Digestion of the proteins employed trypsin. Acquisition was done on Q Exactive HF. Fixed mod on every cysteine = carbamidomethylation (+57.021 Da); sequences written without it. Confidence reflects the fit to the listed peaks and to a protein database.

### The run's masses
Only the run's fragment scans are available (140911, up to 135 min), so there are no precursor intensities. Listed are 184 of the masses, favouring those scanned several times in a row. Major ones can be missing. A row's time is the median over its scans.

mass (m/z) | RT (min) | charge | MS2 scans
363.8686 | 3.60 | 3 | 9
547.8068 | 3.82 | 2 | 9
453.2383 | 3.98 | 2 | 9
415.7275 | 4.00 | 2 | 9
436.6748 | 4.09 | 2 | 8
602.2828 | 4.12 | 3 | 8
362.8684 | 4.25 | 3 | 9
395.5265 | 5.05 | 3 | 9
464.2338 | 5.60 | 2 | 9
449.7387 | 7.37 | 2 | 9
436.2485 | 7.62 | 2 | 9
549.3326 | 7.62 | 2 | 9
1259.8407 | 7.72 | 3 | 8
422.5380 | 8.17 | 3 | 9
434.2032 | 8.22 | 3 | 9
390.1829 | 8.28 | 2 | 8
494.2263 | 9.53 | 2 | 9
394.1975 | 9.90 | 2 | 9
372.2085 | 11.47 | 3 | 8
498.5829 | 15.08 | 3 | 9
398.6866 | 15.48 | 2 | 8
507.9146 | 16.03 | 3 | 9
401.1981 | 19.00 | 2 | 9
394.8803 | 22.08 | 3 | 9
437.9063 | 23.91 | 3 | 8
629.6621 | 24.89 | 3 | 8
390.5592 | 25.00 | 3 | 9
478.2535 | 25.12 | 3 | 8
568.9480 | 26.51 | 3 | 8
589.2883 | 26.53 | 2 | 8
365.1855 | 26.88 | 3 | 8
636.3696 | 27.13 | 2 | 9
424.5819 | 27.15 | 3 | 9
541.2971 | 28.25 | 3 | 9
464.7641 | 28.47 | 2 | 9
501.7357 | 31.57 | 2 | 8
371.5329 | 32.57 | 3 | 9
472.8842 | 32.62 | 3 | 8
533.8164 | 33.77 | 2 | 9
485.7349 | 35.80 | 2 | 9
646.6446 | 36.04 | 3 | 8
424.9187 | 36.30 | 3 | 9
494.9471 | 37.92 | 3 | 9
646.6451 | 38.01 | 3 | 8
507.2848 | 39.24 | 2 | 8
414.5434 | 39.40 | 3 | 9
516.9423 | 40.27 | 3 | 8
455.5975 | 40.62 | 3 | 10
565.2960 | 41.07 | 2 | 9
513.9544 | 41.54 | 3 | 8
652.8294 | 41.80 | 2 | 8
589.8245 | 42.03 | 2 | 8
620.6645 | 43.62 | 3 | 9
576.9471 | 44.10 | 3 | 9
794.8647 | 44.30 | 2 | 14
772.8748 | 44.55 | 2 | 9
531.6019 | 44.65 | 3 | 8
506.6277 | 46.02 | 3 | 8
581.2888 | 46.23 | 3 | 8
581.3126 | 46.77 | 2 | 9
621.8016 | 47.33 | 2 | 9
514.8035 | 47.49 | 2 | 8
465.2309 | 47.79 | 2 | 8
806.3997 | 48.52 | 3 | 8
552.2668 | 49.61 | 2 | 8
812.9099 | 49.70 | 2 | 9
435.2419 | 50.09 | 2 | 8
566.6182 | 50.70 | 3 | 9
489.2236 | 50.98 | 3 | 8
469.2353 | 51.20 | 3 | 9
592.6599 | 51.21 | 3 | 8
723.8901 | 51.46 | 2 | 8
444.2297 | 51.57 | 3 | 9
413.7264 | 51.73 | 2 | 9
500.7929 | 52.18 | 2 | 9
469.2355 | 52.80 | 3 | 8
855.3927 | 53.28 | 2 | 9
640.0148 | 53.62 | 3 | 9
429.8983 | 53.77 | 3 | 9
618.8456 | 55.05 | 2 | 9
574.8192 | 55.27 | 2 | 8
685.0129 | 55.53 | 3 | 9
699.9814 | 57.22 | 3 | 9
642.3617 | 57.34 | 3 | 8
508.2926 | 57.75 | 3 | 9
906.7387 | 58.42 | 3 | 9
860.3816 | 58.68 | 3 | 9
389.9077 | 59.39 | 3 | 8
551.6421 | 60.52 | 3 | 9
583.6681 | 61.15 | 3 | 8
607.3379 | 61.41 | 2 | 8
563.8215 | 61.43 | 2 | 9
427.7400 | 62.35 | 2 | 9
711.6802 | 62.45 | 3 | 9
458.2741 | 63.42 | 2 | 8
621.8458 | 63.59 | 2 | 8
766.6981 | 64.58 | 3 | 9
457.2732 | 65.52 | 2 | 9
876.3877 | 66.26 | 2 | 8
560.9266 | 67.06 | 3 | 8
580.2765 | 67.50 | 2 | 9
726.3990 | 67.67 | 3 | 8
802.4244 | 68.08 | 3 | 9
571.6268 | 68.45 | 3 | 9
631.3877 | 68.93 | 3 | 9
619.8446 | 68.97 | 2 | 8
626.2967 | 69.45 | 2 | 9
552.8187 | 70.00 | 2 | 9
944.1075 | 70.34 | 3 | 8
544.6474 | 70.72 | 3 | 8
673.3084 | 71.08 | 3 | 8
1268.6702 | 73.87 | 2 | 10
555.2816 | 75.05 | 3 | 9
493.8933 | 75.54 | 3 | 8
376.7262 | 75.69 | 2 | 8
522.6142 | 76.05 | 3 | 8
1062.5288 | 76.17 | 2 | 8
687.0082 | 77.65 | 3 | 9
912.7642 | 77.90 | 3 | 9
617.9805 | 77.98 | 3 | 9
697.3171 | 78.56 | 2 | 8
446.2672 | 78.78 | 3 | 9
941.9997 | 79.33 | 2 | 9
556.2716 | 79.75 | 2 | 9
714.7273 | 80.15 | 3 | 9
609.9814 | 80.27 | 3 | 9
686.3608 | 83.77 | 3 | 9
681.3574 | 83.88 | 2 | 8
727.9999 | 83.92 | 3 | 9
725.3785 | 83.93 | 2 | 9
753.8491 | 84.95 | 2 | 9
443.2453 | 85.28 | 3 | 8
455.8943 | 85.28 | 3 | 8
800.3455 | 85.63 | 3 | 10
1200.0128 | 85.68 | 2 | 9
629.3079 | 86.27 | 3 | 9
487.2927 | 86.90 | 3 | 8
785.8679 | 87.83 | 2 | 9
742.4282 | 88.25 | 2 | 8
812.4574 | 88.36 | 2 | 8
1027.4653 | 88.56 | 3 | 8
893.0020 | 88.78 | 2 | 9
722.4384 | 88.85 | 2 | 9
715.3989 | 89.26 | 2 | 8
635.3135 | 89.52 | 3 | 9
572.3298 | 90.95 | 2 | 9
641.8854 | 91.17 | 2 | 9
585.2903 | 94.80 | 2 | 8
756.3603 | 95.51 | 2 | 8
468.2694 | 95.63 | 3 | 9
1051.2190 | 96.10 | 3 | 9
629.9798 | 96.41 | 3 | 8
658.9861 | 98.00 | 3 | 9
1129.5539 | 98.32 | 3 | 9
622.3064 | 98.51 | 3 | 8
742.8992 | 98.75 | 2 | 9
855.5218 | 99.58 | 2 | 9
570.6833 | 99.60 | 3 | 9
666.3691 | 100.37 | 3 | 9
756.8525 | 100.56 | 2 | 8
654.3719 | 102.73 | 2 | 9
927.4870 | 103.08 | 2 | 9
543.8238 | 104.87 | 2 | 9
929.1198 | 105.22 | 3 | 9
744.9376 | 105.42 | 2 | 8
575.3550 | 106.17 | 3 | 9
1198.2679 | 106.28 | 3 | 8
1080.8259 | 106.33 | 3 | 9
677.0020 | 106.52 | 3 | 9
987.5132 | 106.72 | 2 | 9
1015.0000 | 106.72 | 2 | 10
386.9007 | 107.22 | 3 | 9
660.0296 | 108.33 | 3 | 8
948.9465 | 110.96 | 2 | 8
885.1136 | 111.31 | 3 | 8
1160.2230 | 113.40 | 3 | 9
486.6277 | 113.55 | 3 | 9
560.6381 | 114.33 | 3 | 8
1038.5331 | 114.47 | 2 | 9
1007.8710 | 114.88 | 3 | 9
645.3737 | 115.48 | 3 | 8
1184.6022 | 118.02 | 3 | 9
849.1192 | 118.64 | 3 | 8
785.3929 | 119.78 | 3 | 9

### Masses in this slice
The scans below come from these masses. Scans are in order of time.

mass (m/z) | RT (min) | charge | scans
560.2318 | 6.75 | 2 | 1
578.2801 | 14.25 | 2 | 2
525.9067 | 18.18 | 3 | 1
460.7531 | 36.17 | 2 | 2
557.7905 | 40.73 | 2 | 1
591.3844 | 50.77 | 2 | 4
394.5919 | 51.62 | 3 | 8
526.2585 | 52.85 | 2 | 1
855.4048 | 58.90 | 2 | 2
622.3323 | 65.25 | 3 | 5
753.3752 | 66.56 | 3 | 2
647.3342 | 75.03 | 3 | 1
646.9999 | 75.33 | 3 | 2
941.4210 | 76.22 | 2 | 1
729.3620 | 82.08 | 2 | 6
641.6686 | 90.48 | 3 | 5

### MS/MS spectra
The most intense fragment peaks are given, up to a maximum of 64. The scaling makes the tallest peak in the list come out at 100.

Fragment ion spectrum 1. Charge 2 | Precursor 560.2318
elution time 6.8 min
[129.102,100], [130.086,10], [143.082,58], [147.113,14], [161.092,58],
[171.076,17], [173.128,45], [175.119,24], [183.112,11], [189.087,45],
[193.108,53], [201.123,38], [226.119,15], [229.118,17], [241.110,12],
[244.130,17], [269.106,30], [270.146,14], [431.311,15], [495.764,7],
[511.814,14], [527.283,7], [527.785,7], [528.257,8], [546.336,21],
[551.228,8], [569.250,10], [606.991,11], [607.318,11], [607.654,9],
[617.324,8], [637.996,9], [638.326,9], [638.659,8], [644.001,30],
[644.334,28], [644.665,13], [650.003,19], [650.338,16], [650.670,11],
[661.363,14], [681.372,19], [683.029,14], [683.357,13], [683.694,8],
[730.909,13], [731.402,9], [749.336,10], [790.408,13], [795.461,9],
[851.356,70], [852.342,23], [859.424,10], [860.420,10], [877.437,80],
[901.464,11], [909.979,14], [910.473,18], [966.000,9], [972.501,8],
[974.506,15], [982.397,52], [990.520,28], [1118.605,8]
Candidate: HMSEEMAER (good, 90%)
Ions assigned: 175.119 y1, 241.110 a2, 269.106 b2, 551.228 p-H2O^2+, 851.356 y7, 982.397 y8

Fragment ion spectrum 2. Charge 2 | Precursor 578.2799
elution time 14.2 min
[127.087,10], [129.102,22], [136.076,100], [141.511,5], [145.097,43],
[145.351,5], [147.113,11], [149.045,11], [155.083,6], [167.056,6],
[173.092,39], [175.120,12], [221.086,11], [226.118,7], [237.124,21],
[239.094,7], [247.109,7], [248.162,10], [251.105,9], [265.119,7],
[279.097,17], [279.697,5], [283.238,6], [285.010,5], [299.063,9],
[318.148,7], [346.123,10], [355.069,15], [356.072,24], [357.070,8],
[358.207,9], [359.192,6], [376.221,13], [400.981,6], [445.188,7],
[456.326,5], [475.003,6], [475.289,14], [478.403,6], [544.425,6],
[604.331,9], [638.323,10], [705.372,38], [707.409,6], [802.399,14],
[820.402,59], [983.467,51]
Candidate: ATYDTEVQTK (firm, 99%)
Ions assigned: 129.102 y1-H2O, 136.076 imm(Y), 145.097 a2, 147.113 y1, 155.083 b2-H2O, 173.092 b2, 237.124 int TY-CO, 247.109 int TY-H2O, 248.162 y2, 251.105 int YD-CO, 265.119 int TY, 279.097 int YD, 318.148 b3-H2O, 346.123 int DTE, 358.207 y3-H2O, 359.192 y3-NH3, 376.221 y3, 475.289 y4, 604.331 y5, 705.372 y6, 802.399 y7-H2O, 820.402 y7, 983.467 y8

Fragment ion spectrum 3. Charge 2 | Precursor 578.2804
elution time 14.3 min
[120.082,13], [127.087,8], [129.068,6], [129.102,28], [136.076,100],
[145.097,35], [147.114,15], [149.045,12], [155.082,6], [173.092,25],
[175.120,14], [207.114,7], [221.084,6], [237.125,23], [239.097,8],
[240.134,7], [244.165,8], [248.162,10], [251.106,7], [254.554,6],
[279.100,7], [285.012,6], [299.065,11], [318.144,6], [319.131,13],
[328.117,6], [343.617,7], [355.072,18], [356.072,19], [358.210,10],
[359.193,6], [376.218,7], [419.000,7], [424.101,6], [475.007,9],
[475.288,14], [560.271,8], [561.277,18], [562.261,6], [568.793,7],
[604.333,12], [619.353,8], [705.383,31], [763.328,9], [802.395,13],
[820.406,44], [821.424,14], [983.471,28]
Same precursor as scan 2 and at about the same time. Recurring here: that scan's y1, y2, y3, y4, y5, y6, y7 and y8.
Candidate: ATYDTEVQTK (firm, 99%)
Ions assigned: 129.102 y1-H2O, 136.076 imm(Y), 145.097 a2, 147.114 y1, 155.082 b2-H2O, 173.092 b2, 248.162 y2, 251.106 int YD-CO, 279.100 int YD, 318.144 b3-H2O, 358.210 y3-H2O, 359.193 y3-NH3, 376.218 y3, 475.288 y4, 604.333 y5, 705.383 y6, 802.395 y7-H2O, 820.406 y7, 983.471 y8

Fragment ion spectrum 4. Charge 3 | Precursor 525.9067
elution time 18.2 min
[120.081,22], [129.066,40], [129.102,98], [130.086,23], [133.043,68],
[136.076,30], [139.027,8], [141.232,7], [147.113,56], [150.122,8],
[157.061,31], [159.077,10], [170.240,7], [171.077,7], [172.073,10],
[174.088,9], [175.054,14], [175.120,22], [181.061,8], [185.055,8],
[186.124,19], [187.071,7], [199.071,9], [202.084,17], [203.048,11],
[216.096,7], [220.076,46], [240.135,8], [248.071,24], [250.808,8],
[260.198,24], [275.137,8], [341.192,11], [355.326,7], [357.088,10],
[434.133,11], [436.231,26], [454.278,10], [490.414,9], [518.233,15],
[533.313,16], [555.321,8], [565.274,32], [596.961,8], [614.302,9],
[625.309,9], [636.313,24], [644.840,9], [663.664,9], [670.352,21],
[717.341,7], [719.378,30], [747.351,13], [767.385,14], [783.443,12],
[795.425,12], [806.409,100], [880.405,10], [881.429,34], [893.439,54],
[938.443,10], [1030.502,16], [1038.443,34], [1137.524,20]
Candidate: NSESQSCLDTLGHK (firm, 99%)
Ions assigned: 129.102 y1-H2O, 130.086 y1-NH3, 133.043 imm(C(cam)), 147.113 y1, 174.088 a2, 185.055 b2-NH3, 202.084 b2, 341.192 y3, 454.278 y4, 555.321 y5, 614.302 y11-H2O^2+, 670.352 y6, 783.443 y7, 1030.502 y9

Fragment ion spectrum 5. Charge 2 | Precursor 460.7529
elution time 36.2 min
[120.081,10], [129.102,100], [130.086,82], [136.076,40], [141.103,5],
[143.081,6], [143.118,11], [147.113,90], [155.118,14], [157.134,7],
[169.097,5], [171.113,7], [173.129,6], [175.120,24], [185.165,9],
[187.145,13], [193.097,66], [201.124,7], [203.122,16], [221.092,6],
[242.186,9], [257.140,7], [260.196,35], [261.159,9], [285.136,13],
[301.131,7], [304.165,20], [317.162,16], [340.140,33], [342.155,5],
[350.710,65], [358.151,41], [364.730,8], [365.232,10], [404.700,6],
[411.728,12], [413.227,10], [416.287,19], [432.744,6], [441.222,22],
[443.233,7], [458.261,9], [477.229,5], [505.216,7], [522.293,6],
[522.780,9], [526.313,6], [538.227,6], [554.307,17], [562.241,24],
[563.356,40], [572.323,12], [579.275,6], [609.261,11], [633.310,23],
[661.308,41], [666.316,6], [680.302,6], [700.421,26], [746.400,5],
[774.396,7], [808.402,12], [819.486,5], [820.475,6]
Candidate: GYHFGVLK (firm, 99%)
Ions assigned: 120.081 imm(F), 129.102 y1-H2O, 130.086 y1-NH3, 136.076 imm(Y), 147.113 y1, 193.097 a2, 221.092 b2, 242.186 y2-H2O, 257.140 int HF-CO, 260.196 y2, 285.136 int HF, 301.131 int YH, 304.165 int FGV, 340.140 b3-H2O, 342.155 int HFG, 350.710 y6^2+, 358.151 b3, 416.287 y4, 441.222 int HFGV, 505.216 b4, 562.241 b5, 563.356 y5, 633.310 a6, 661.308 b6, 700.421 y6, 746.400 a7, 774.396 b7

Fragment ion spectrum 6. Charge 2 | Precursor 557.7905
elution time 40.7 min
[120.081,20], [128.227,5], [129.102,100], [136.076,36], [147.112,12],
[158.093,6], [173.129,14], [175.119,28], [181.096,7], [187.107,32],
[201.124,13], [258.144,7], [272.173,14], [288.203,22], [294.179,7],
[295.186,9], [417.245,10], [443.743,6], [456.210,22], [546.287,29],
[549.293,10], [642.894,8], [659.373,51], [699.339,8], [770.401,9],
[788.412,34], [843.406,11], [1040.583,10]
Candidate: [-17.0265]-QSKELEELR (firm, 99%)
Ions assigned: 158.093 y1-NH3, 175.119 y1, 288.203 y2, 417.245 y3, 456.210 b4, 546.287 y4, 659.373 y5, 770.401 y6-H2O, 788.412 y6

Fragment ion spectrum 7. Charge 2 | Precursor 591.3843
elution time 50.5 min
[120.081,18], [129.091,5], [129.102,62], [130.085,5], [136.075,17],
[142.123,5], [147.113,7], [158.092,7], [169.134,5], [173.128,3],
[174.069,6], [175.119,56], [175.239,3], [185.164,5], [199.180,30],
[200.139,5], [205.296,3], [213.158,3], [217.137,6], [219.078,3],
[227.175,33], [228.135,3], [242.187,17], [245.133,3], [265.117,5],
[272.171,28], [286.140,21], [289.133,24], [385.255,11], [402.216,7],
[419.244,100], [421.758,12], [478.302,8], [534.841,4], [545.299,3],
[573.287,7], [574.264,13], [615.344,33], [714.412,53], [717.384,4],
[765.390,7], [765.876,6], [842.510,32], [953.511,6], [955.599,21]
Candidate: LLLKVTEPIR (firm, 99%)
Ions assigned: 158.092 y1-NH3, 175.119 y1, 199.180 a2, 227.175 b2, 242.187 int LK, 385.255 y3, 421.758 y7^2+, 478.302 y8^2+, 534.841 y9^2+, 615.344 y5, 714.412 y6, 842.510 y7, 955.599 y8

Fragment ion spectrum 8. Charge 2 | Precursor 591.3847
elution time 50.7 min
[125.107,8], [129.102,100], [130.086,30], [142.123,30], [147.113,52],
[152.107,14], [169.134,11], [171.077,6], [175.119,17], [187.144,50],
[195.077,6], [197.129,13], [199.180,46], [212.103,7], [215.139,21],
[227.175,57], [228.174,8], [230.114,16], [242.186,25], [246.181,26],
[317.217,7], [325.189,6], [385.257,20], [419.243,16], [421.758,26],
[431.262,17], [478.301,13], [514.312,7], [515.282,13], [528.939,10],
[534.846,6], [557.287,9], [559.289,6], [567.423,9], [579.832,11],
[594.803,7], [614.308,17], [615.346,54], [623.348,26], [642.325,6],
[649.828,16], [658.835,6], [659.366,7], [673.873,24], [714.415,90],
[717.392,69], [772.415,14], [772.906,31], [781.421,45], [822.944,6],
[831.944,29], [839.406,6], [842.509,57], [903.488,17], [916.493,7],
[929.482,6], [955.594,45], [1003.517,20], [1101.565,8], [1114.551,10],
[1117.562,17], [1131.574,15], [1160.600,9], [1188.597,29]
The same precursor as scan 7 and at about the same time. Shared peaks include scan 7's y3, y5, y6, y7, y7^2+, y8, y8^2+ and y9^2+.
Candidate: LLLKVTEPIR (firm, 99%)
Ions assigned: 175.119 y1, 199.180 a2, 227.175 b2, 385.257 y3, 421.758 y7^2+, 478.301 y8^2+, 534.846 y9^2+, 567.423 b5, 615.346 y5, 714.415 y6, 842.509 y7, 955.594 y8

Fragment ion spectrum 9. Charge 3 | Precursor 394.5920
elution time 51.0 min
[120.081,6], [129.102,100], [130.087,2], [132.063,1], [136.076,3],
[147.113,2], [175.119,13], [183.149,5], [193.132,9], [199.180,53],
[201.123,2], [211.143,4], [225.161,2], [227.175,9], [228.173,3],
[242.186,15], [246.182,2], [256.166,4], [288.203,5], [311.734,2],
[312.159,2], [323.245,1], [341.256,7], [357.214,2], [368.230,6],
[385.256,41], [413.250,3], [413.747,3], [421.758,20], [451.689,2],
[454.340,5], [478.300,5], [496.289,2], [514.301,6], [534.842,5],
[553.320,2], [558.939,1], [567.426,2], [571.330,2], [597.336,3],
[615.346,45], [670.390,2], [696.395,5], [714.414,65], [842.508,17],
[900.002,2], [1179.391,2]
The same neutral mass as scan 7, at another charge. Shared peaks include scan 7's y1, y3, y5, y6, y7, y7^2+, y8^2+ and y9^2+.
Candidate: LLLKVTEPIR (firm, 99%)
Ions assigned: 175.119 y1, 183.149 int PI-CO, 193.132 y3^2+, 199.180 a2, 201.123 int VT, 211.143 int PI, 227.175 b2, 242.186 int LK, 288.203 y2, 341.256 int LKV, 368.230 y3-NH3, 385.256 y3, 421.758 y7^2+, 454.340 int LLKV, 478.300 y8^2+, 496.289 y4-H2O, 514.301 y4, 534.842 y9^2+, 567.426 b5, 597.336 y5-H2O, 615.346 y5, 714.414 y6, 842.508 y7

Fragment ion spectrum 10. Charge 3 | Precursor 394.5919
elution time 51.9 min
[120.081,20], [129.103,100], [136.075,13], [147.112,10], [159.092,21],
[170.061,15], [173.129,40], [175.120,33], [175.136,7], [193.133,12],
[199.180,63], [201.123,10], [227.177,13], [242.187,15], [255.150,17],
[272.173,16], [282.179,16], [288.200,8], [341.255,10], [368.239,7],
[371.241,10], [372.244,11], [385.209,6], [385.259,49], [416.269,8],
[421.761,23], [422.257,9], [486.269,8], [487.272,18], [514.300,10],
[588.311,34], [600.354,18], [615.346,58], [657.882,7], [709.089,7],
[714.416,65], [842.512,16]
The same neutral mass as scan 7, in a different charge state. The peaks in common include scan 7's b2, y1, y3, y5, y6, y7 and y7^2+.
Candidate: LLLKVTEPIR (firm, 99%)
Ions assigned: 173.129 int VT-CO, 175.120 y1, 193.133 y3^2+, 199.180 a2, 201.123 int VT, 227.177 b2, 242.187 int LK, 288.200 y2, 341.255 int LKV, 385.259 y3, 421.761 y7^2+, 514.300 y4, 615.346 y5, 714.416 y6, 842.512 y7

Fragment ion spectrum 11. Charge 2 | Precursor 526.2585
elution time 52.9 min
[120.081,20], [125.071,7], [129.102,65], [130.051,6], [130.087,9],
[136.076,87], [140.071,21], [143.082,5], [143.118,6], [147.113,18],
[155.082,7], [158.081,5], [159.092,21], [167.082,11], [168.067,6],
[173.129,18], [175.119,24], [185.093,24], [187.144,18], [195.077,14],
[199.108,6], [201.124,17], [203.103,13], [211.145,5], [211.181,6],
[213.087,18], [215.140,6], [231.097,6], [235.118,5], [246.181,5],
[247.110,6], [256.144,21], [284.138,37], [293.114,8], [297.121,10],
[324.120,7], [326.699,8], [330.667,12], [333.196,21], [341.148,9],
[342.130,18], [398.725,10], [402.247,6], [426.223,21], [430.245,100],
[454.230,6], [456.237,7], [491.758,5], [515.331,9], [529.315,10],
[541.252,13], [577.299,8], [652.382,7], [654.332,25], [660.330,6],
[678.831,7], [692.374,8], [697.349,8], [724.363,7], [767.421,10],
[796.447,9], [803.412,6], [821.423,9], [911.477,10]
Candidate: ETEYVPWK (firm, 99%)
Ions assigned: 129.102 y1-H2O, 130.087 y1-NH3, 136.076 imm(Y), 147.113 y1, 159.092 imm(W), 203.103 a2, 213.087 b2-H2O, 231.097 b2, 333.196 y2, 342.130 b3-H2O, 430.245 y3, 529.315 y4, 692.374 y5, 803.412 y6-H2O, 821.423 y6
Likely co-fragmented peptide: DLKPENLLLDHNR (3+, m/z 526.28): 175.119 y1, 426.223 y3, 541.252 y4, 654.332 y5, 697.349 b6, 767.421 y6

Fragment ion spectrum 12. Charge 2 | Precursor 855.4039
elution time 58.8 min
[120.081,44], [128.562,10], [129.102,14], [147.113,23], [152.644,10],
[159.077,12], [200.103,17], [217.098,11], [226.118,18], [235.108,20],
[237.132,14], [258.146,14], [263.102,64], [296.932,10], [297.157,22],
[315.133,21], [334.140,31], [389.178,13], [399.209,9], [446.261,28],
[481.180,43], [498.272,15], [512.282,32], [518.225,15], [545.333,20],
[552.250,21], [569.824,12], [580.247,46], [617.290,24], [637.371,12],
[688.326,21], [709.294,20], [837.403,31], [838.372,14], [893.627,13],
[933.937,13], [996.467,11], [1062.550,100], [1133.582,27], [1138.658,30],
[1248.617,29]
Candidate: no reliable match

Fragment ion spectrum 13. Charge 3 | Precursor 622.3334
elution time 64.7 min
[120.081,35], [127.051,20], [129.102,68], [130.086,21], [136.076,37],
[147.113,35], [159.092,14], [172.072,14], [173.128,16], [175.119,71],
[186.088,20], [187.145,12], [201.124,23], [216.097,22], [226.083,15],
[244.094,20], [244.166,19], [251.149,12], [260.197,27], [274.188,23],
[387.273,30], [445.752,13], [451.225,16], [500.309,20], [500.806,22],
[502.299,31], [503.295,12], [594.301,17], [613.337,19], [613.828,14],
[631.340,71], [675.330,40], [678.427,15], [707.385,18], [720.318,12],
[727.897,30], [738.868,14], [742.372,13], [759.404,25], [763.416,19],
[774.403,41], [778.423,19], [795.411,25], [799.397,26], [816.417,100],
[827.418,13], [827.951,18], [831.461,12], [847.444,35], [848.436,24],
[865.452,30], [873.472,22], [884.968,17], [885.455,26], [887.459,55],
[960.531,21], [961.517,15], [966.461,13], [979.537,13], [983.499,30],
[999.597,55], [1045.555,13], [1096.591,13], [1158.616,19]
Candidate: GNTALHIASLAGQEDIVR (firm, 99%)
Ions assigned: 172.072 b2, 173.128 int SL-CO, 175.119 y1, 186.088 int GQ, 201.124 int SL, 216.097 int NT, 251.149 int LH, 274.188 y2, 387.273 y3, 502.299 y4, 594.301 b6, 613.337 y5-H2O, 631.340 y5, 707.385 b7, 742.372 y6-NH3, 759.404 y6, 778.423 b8, 799.397 y7-NH3, 816.417 y7, 847.444 b9-H2O, 848.436 b9-NH3, 865.452 b9, 887.459 y8, 960.531 b10-H2O, 961.517 b10-NH3, 1158.616 y11

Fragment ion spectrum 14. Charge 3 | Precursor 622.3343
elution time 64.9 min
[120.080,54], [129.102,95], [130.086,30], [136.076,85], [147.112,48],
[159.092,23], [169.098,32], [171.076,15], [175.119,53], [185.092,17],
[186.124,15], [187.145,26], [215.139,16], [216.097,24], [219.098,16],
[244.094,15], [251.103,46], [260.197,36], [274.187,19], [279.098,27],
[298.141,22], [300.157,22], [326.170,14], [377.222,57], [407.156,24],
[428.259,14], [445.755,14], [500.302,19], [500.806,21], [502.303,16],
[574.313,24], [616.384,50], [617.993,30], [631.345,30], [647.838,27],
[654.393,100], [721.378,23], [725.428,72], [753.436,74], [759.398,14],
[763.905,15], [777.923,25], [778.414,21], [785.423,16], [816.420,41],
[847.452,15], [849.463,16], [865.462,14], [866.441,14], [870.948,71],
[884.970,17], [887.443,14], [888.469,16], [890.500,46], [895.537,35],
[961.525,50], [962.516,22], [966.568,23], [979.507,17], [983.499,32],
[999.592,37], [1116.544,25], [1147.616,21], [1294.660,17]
Same precursor as scan 13 and at about the same time. The peaks in common include that scan's b9, y1, y2, y4, y5, y6, y7 and y8.
Candidate: GNTALHIASLAGQEDIVR (firm, 99%)
Ions assigned: 175.119 y1, 274.187 y2, 502.303 y4, 631.345 y5, 759.398 y6, 778.414 b8, 816.420 y7, 847.452 y16^2+, 865.462 b9, 887.443 y8, 961.525 b10-NH3, 983.499 y9-NH3

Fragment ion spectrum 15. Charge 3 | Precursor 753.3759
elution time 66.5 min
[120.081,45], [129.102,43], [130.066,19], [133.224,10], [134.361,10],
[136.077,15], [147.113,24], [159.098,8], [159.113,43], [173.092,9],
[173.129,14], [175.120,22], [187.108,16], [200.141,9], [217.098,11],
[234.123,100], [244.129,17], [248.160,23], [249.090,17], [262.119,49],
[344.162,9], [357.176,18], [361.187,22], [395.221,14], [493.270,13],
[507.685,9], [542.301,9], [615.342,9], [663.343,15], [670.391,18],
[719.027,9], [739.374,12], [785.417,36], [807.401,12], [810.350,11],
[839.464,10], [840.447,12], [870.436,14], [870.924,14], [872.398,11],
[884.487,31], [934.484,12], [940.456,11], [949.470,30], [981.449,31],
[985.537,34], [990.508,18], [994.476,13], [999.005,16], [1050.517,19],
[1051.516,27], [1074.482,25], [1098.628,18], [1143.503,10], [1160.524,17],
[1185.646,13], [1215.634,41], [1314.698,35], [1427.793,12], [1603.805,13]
Candidate: NFVSAHDTNSSLTVDKFFTK (firm, 99%)
Ions assigned: 120.081 imm(F), 129.102 y1-H2O, 147.113 y1, 159.113 int VS-CO, 187.108 int VS, 234.123 a2, 244.129 int DK, 248.160 y2, 262.119 b2, 344.162 b3-NH3, 361.187 b3, 493.270 y8^2+, 542.301 y4, 670.391 y5, 785.417 y6, 870.436 y15^2+, 872.398 b8, 884.487 y7, 940.456 y17-H2O^2+, 949.470 y17^2+, 985.537 y8, 999.005 y18^2+, 1098.628 y9, 1185.646 y10

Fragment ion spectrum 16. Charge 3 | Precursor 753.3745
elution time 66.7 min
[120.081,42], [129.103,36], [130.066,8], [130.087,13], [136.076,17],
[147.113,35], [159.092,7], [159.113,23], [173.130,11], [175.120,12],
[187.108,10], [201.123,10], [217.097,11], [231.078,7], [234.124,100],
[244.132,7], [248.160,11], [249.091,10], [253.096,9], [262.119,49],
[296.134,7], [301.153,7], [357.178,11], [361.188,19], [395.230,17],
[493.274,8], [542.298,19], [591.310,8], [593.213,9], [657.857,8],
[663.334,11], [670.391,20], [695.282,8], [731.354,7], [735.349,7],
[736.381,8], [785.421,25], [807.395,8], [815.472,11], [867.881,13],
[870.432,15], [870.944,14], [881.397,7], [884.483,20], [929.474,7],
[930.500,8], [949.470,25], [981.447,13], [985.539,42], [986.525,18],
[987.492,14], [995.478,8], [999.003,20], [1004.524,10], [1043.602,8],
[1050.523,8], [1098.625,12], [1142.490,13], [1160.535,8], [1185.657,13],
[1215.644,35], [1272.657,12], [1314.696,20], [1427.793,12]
The same precursor as scan 15 and at about the same time. The peaks in common include that scan's y7, y8, y8^2+, y9, y10, y15^2+, y17^2+ and y18^2+.
Candidate: NFVSAHDTNSSLTVDKFFTK (firm, 99%)
Ions assigned: 120.081 imm(F), 129.103 y1-H2O, 130.087 y1-NH3, 147.113 y1, 159.113 int VS-CO, 173.130 int SL-CO, 187.108 int VS, 201.123 int SL, 234.124 a2, 244.132 int DK, 248.160 y2, 262.119 b2, 296.134 int SAH, 361.188 b3, 395.230 y3, 493.274 y8^2+, 542.298 y4, 670.391 y5, 785.421 y6, 870.432 y15^2+, 884.483 y7, 949.470 y17^2+, 985.539 y8, 999.003 y18^2+, 1098.625 y9, 1142.490 b11-H2O, 1185.657 y10

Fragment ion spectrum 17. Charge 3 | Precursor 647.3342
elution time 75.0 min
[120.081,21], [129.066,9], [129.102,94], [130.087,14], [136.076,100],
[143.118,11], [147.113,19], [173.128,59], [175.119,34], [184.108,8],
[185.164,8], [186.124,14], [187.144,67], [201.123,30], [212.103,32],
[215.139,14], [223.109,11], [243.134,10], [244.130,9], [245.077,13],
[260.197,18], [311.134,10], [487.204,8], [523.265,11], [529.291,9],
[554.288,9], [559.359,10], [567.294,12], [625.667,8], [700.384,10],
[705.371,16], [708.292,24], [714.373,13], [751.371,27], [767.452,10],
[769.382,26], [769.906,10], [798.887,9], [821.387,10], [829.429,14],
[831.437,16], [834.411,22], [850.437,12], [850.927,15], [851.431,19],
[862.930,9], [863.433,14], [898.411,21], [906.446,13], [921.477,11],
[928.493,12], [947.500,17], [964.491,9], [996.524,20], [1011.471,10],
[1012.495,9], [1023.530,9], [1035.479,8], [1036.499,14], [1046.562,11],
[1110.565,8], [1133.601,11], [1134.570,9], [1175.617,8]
Candidate: TLKDELEVIEGM[+15.9949]KFDR with an M+1 precursor (good, 85%); else anything else (speculative, 15%)
Ions assigned: 120.081 imm(F), 175.119 y1, 187.144 a2, 215.139 b2, 625.667 p-CH4SO^3+, 700.384 b6, 705.371 y6-CH4SO, 798.887 y13^2+, 829.429 b7, 834.411 y7-CH4SO, 862.930 y14^2+, 863.433 y14^2+ iso1, 898.411 y7, 928.493 b8, 947.500 y8-CH4SO, 1046.562 y9-CH4SO, 1110.565 y9

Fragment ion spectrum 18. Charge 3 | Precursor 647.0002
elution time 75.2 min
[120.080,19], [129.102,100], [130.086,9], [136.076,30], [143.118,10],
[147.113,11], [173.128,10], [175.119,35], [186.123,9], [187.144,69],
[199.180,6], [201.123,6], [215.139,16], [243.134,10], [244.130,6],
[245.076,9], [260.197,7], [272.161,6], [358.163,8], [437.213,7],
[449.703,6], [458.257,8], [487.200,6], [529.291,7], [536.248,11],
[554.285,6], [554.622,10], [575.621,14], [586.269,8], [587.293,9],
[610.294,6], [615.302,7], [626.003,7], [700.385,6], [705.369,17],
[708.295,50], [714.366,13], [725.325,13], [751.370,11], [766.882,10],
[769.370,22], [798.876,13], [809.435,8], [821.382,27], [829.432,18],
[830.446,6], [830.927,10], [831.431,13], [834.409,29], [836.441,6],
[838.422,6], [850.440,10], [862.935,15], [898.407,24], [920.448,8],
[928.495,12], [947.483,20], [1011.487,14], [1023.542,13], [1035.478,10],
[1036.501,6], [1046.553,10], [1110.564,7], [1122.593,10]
Candidate: TLKDELEVIEGM[+15.9949]KFDR (firm, 99%)
Ions assigned: 120.080 imm(F), 175.119 y1, 187.144 a2, 215.139 b2, 358.163 int DEL, 437.213 y3, 449.703 y7^2+, 458.257 b4, 487.200 int DELE, 575.621 y14^3+, 587.293 b5, 700.385 b6, 705.369 y6-CH4SO, 751.370 y6-H2O, 766.882 y13-CH4SO^2+, 769.370 y6, 798.876 y13^2+, 829.432 b7, 830.927 y14-CH4SO^2+, 831.431 y14-CH4SO^2+ iso1, 834.409 y7-CH4SO, 862.935 y14^2+, 898.407 y7, 928.495 b8, 1011.487 y8, 1110.564 y9

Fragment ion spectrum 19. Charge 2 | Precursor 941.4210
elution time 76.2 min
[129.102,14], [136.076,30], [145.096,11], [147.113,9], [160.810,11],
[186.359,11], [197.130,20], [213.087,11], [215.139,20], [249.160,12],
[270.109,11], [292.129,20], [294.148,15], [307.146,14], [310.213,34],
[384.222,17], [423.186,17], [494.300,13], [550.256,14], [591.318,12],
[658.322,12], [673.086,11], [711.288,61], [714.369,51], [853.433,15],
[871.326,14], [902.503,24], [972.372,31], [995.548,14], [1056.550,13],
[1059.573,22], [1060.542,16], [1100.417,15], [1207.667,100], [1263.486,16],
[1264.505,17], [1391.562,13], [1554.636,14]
Candidate: LTLYQYQTCPFCCK (firm, 99%)
Ions assigned: 129.102 y1-H2O, 136.076 imm(Y), 147.113 y1, 197.130 b2-H2O, 215.139 b2, 307.146 y2, 310.213 b3-H2O, 711.288 y5, 871.326 y6, 972.372 y7, 1100.417 y8, 1263.486 y9, 1391.562 y10, 1554.636 y11

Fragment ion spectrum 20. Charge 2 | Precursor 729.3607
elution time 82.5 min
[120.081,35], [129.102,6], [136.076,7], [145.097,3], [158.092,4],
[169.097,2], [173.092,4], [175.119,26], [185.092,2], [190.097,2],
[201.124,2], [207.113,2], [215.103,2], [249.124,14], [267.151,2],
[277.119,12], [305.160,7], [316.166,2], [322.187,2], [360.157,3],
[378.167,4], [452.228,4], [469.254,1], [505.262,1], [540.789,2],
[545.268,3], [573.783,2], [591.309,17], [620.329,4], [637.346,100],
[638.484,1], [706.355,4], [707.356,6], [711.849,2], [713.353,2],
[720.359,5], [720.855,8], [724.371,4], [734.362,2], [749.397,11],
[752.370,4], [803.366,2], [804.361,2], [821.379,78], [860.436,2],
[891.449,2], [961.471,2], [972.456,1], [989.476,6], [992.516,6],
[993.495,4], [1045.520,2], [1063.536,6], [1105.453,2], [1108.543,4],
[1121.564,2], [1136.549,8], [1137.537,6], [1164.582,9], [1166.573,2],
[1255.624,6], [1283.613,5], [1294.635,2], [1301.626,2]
Candidate: FETATRDPAFFR (firm, 99%)
Ions assigned: 120.081 imm(F), 145.097 int TA-CO, 158.092 y1-NH3, 169.097 int PA, 173.092 int TA, 175.119 y1, 249.124 a2, 277.119 b2, 305.160 y2-NH3, 316.166 int PAF, 322.187 y2, 360.157 b3-H2O, 378.167 b3, 452.228 y3-NH3, 469.254 y3, 505.262 y8^2+, 540.789 y9^2+, 591.309 y10^2+, 620.329 y5-NH3, 637.346 y5, 706.355 b6, 720.359 p-H2O^2+, 720.855 p-NH3^2+, 734.362 y6-H2O, 752.370 y6, 803.366 b7-H2O, 804.361 b7-NH3, 821.379 b7, 891.449 y7-NH3, 961.471 a9, 972.456 b9-NH3, 989.476 b9, 1063.536 y9-NH3, 1108.543 a10, 1136.549 b10, 1164.582 y10-NH3, 1283.613 b11

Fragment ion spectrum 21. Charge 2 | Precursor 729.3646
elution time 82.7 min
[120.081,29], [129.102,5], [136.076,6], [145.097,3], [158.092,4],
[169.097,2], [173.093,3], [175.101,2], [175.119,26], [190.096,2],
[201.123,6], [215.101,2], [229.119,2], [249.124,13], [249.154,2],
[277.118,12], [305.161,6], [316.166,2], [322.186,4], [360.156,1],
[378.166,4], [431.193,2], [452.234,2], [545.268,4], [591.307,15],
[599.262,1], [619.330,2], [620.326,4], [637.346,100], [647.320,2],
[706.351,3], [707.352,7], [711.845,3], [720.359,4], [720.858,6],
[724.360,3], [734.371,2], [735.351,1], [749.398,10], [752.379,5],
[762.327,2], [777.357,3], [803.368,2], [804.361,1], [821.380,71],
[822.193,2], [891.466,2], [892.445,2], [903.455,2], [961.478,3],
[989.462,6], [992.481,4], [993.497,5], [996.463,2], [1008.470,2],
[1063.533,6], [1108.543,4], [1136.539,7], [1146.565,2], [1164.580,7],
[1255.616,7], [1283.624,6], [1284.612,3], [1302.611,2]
Same precursor as scan 20 and at about the same time. Shared peaks include scan 20's b7, b9, b10, y1, y2, y5, y6 and y10^2+.
Candidate: FETATRDPAFFR (firm, 99%)
Ions assigned: 120.081 imm(F), 145.097 int TA-CO, 158.092 y1-NH3, 169.097 int PA, 173.093 int TA, 175.119 y1, 249.124 a2, 277.118 b2, 305.161 y2-NH3, 316.166 int PAF, 322.186 y2, 360.156 b3-H2O, 378.166 b3, 431.193 b4-H2O, 452.234 y3-NH3, 591.307 y10^2+, 620.326 y5-NH3, 637.346 y5, 647.320 y11-NH3^2+, 706.351 b6, 720.359 p-H2O^2+, 720.858 p-H2O^2+ iso1, 735.351 y6-NH3, 752.379 y6, 803.368 b7-H2O, 821.380 b7, 961.478 a9, 989.462 b9, 1063.533 y9-NH3, 1108.543 a10, 1136.539 b10, 1164.580 y10-NH3

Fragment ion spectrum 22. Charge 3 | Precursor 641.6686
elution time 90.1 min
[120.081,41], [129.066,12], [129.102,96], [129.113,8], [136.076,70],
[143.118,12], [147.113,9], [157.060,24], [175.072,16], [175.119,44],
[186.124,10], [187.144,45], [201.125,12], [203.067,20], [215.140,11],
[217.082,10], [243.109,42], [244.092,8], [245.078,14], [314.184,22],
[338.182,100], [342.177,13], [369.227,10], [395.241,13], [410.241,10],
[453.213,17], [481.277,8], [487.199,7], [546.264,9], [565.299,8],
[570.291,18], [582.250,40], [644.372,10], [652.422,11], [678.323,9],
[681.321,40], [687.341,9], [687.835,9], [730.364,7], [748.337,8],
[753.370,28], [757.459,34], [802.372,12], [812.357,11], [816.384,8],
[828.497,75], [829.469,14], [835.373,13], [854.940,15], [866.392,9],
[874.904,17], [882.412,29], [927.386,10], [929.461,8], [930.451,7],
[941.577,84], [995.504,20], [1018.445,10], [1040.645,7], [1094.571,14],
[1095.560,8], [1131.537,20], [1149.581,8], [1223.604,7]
Against scan 18, the neutral mass is about 15.99 Da lighter. Recurring here: scan 18's b2 and y1. Moved by the same mass, divided by the ion's charge: that scan's y6 to 753.370, y7 to 882.412, y8 to 995.504, y9 to 1094.571, y14^2+ to 854.940.
Candidate: TLKDELEVIEGMKFDR (firm, 99%)
Ions assigned: 120.081 imm(F), 129.113 imm(R), 175.119 y1, 187.144 a2, 215.140 b2, 565.299 y4, 570.291 y14^3+, 753.370 y6, 854.940 y14^2+, 882.412 y7, 995.504 y8, 1094.571 y9, 1223.604 y10

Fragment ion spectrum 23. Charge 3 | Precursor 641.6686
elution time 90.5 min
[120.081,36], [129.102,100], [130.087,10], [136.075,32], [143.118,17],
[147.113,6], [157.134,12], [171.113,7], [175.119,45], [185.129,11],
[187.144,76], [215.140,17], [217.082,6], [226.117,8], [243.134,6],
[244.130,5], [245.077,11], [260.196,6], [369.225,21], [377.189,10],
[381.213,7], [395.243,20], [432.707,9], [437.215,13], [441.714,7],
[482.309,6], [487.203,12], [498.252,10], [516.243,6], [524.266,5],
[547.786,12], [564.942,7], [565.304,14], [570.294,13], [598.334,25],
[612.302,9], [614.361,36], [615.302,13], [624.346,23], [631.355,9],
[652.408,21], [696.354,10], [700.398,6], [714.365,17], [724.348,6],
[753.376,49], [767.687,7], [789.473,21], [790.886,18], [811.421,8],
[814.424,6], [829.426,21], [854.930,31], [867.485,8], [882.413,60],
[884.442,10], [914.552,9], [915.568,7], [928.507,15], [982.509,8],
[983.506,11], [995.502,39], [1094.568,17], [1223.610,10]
The same precursor as scan 22 and at about the same time. Recurring here: scan 22's y4, y6, y7, y8, y9, y10, y14^2+ and y14^3+.
Candidate: TLKDELEVIEGMKFDR (firm, 99%)
Ions assigned: 120.081 imm(F), 175.119 y1, 187.144 a2, 215.140 b2, 217.082 int DE-CO, 243.134 int EL, 244.130 int KD, 245.077 int DE, 377.189 y6^2+, 432.707 y7-H2O^2+, 437.215 y3, 441.714 y7^2+, 487.203 int DELE, 498.252 y8^2+, 547.786 y9^2+, 565.304 y4, 570.294 y14^3+, 612.302 y10^2+, 696.354 y5, 700.398 b6, 753.376 y6, 790.886 y13^2+, 811.421 b7-H2O, 829.426 b7, 854.930 y14^2+, 882.413 y7, 928.507 b8, 995.502 y8, 1094.568 y9, 1223.610 y10

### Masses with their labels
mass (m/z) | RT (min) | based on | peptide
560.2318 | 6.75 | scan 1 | HMSEEMAER
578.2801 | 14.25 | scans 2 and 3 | ATYDTEVQTK
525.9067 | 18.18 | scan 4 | NSESQSCLDTLGHK
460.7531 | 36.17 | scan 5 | GYHFGVLK
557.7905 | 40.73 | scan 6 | [-17.0265]-QSKELEELR
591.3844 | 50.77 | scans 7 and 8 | LLLKVTEPIR
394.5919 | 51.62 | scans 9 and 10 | LLLKVTEPIR
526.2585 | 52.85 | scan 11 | ETEYVPWK
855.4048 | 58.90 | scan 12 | no label
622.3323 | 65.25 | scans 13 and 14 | GNTALHIASLAGQEDIVR
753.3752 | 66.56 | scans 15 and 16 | NFVSAHDTNSSLTVDKFFTK
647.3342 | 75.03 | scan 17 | TLKDELEVIEGM[+15.9949]KFDR with an M+1 precursor
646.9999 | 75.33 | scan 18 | TLKDELEVIEGM[+15.9949]KFDR
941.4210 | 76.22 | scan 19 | LTLYQYQTCPFCCK
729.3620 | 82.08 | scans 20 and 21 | FETATRDPAFFR
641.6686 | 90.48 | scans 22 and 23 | TLKDELEVIEGMKFDR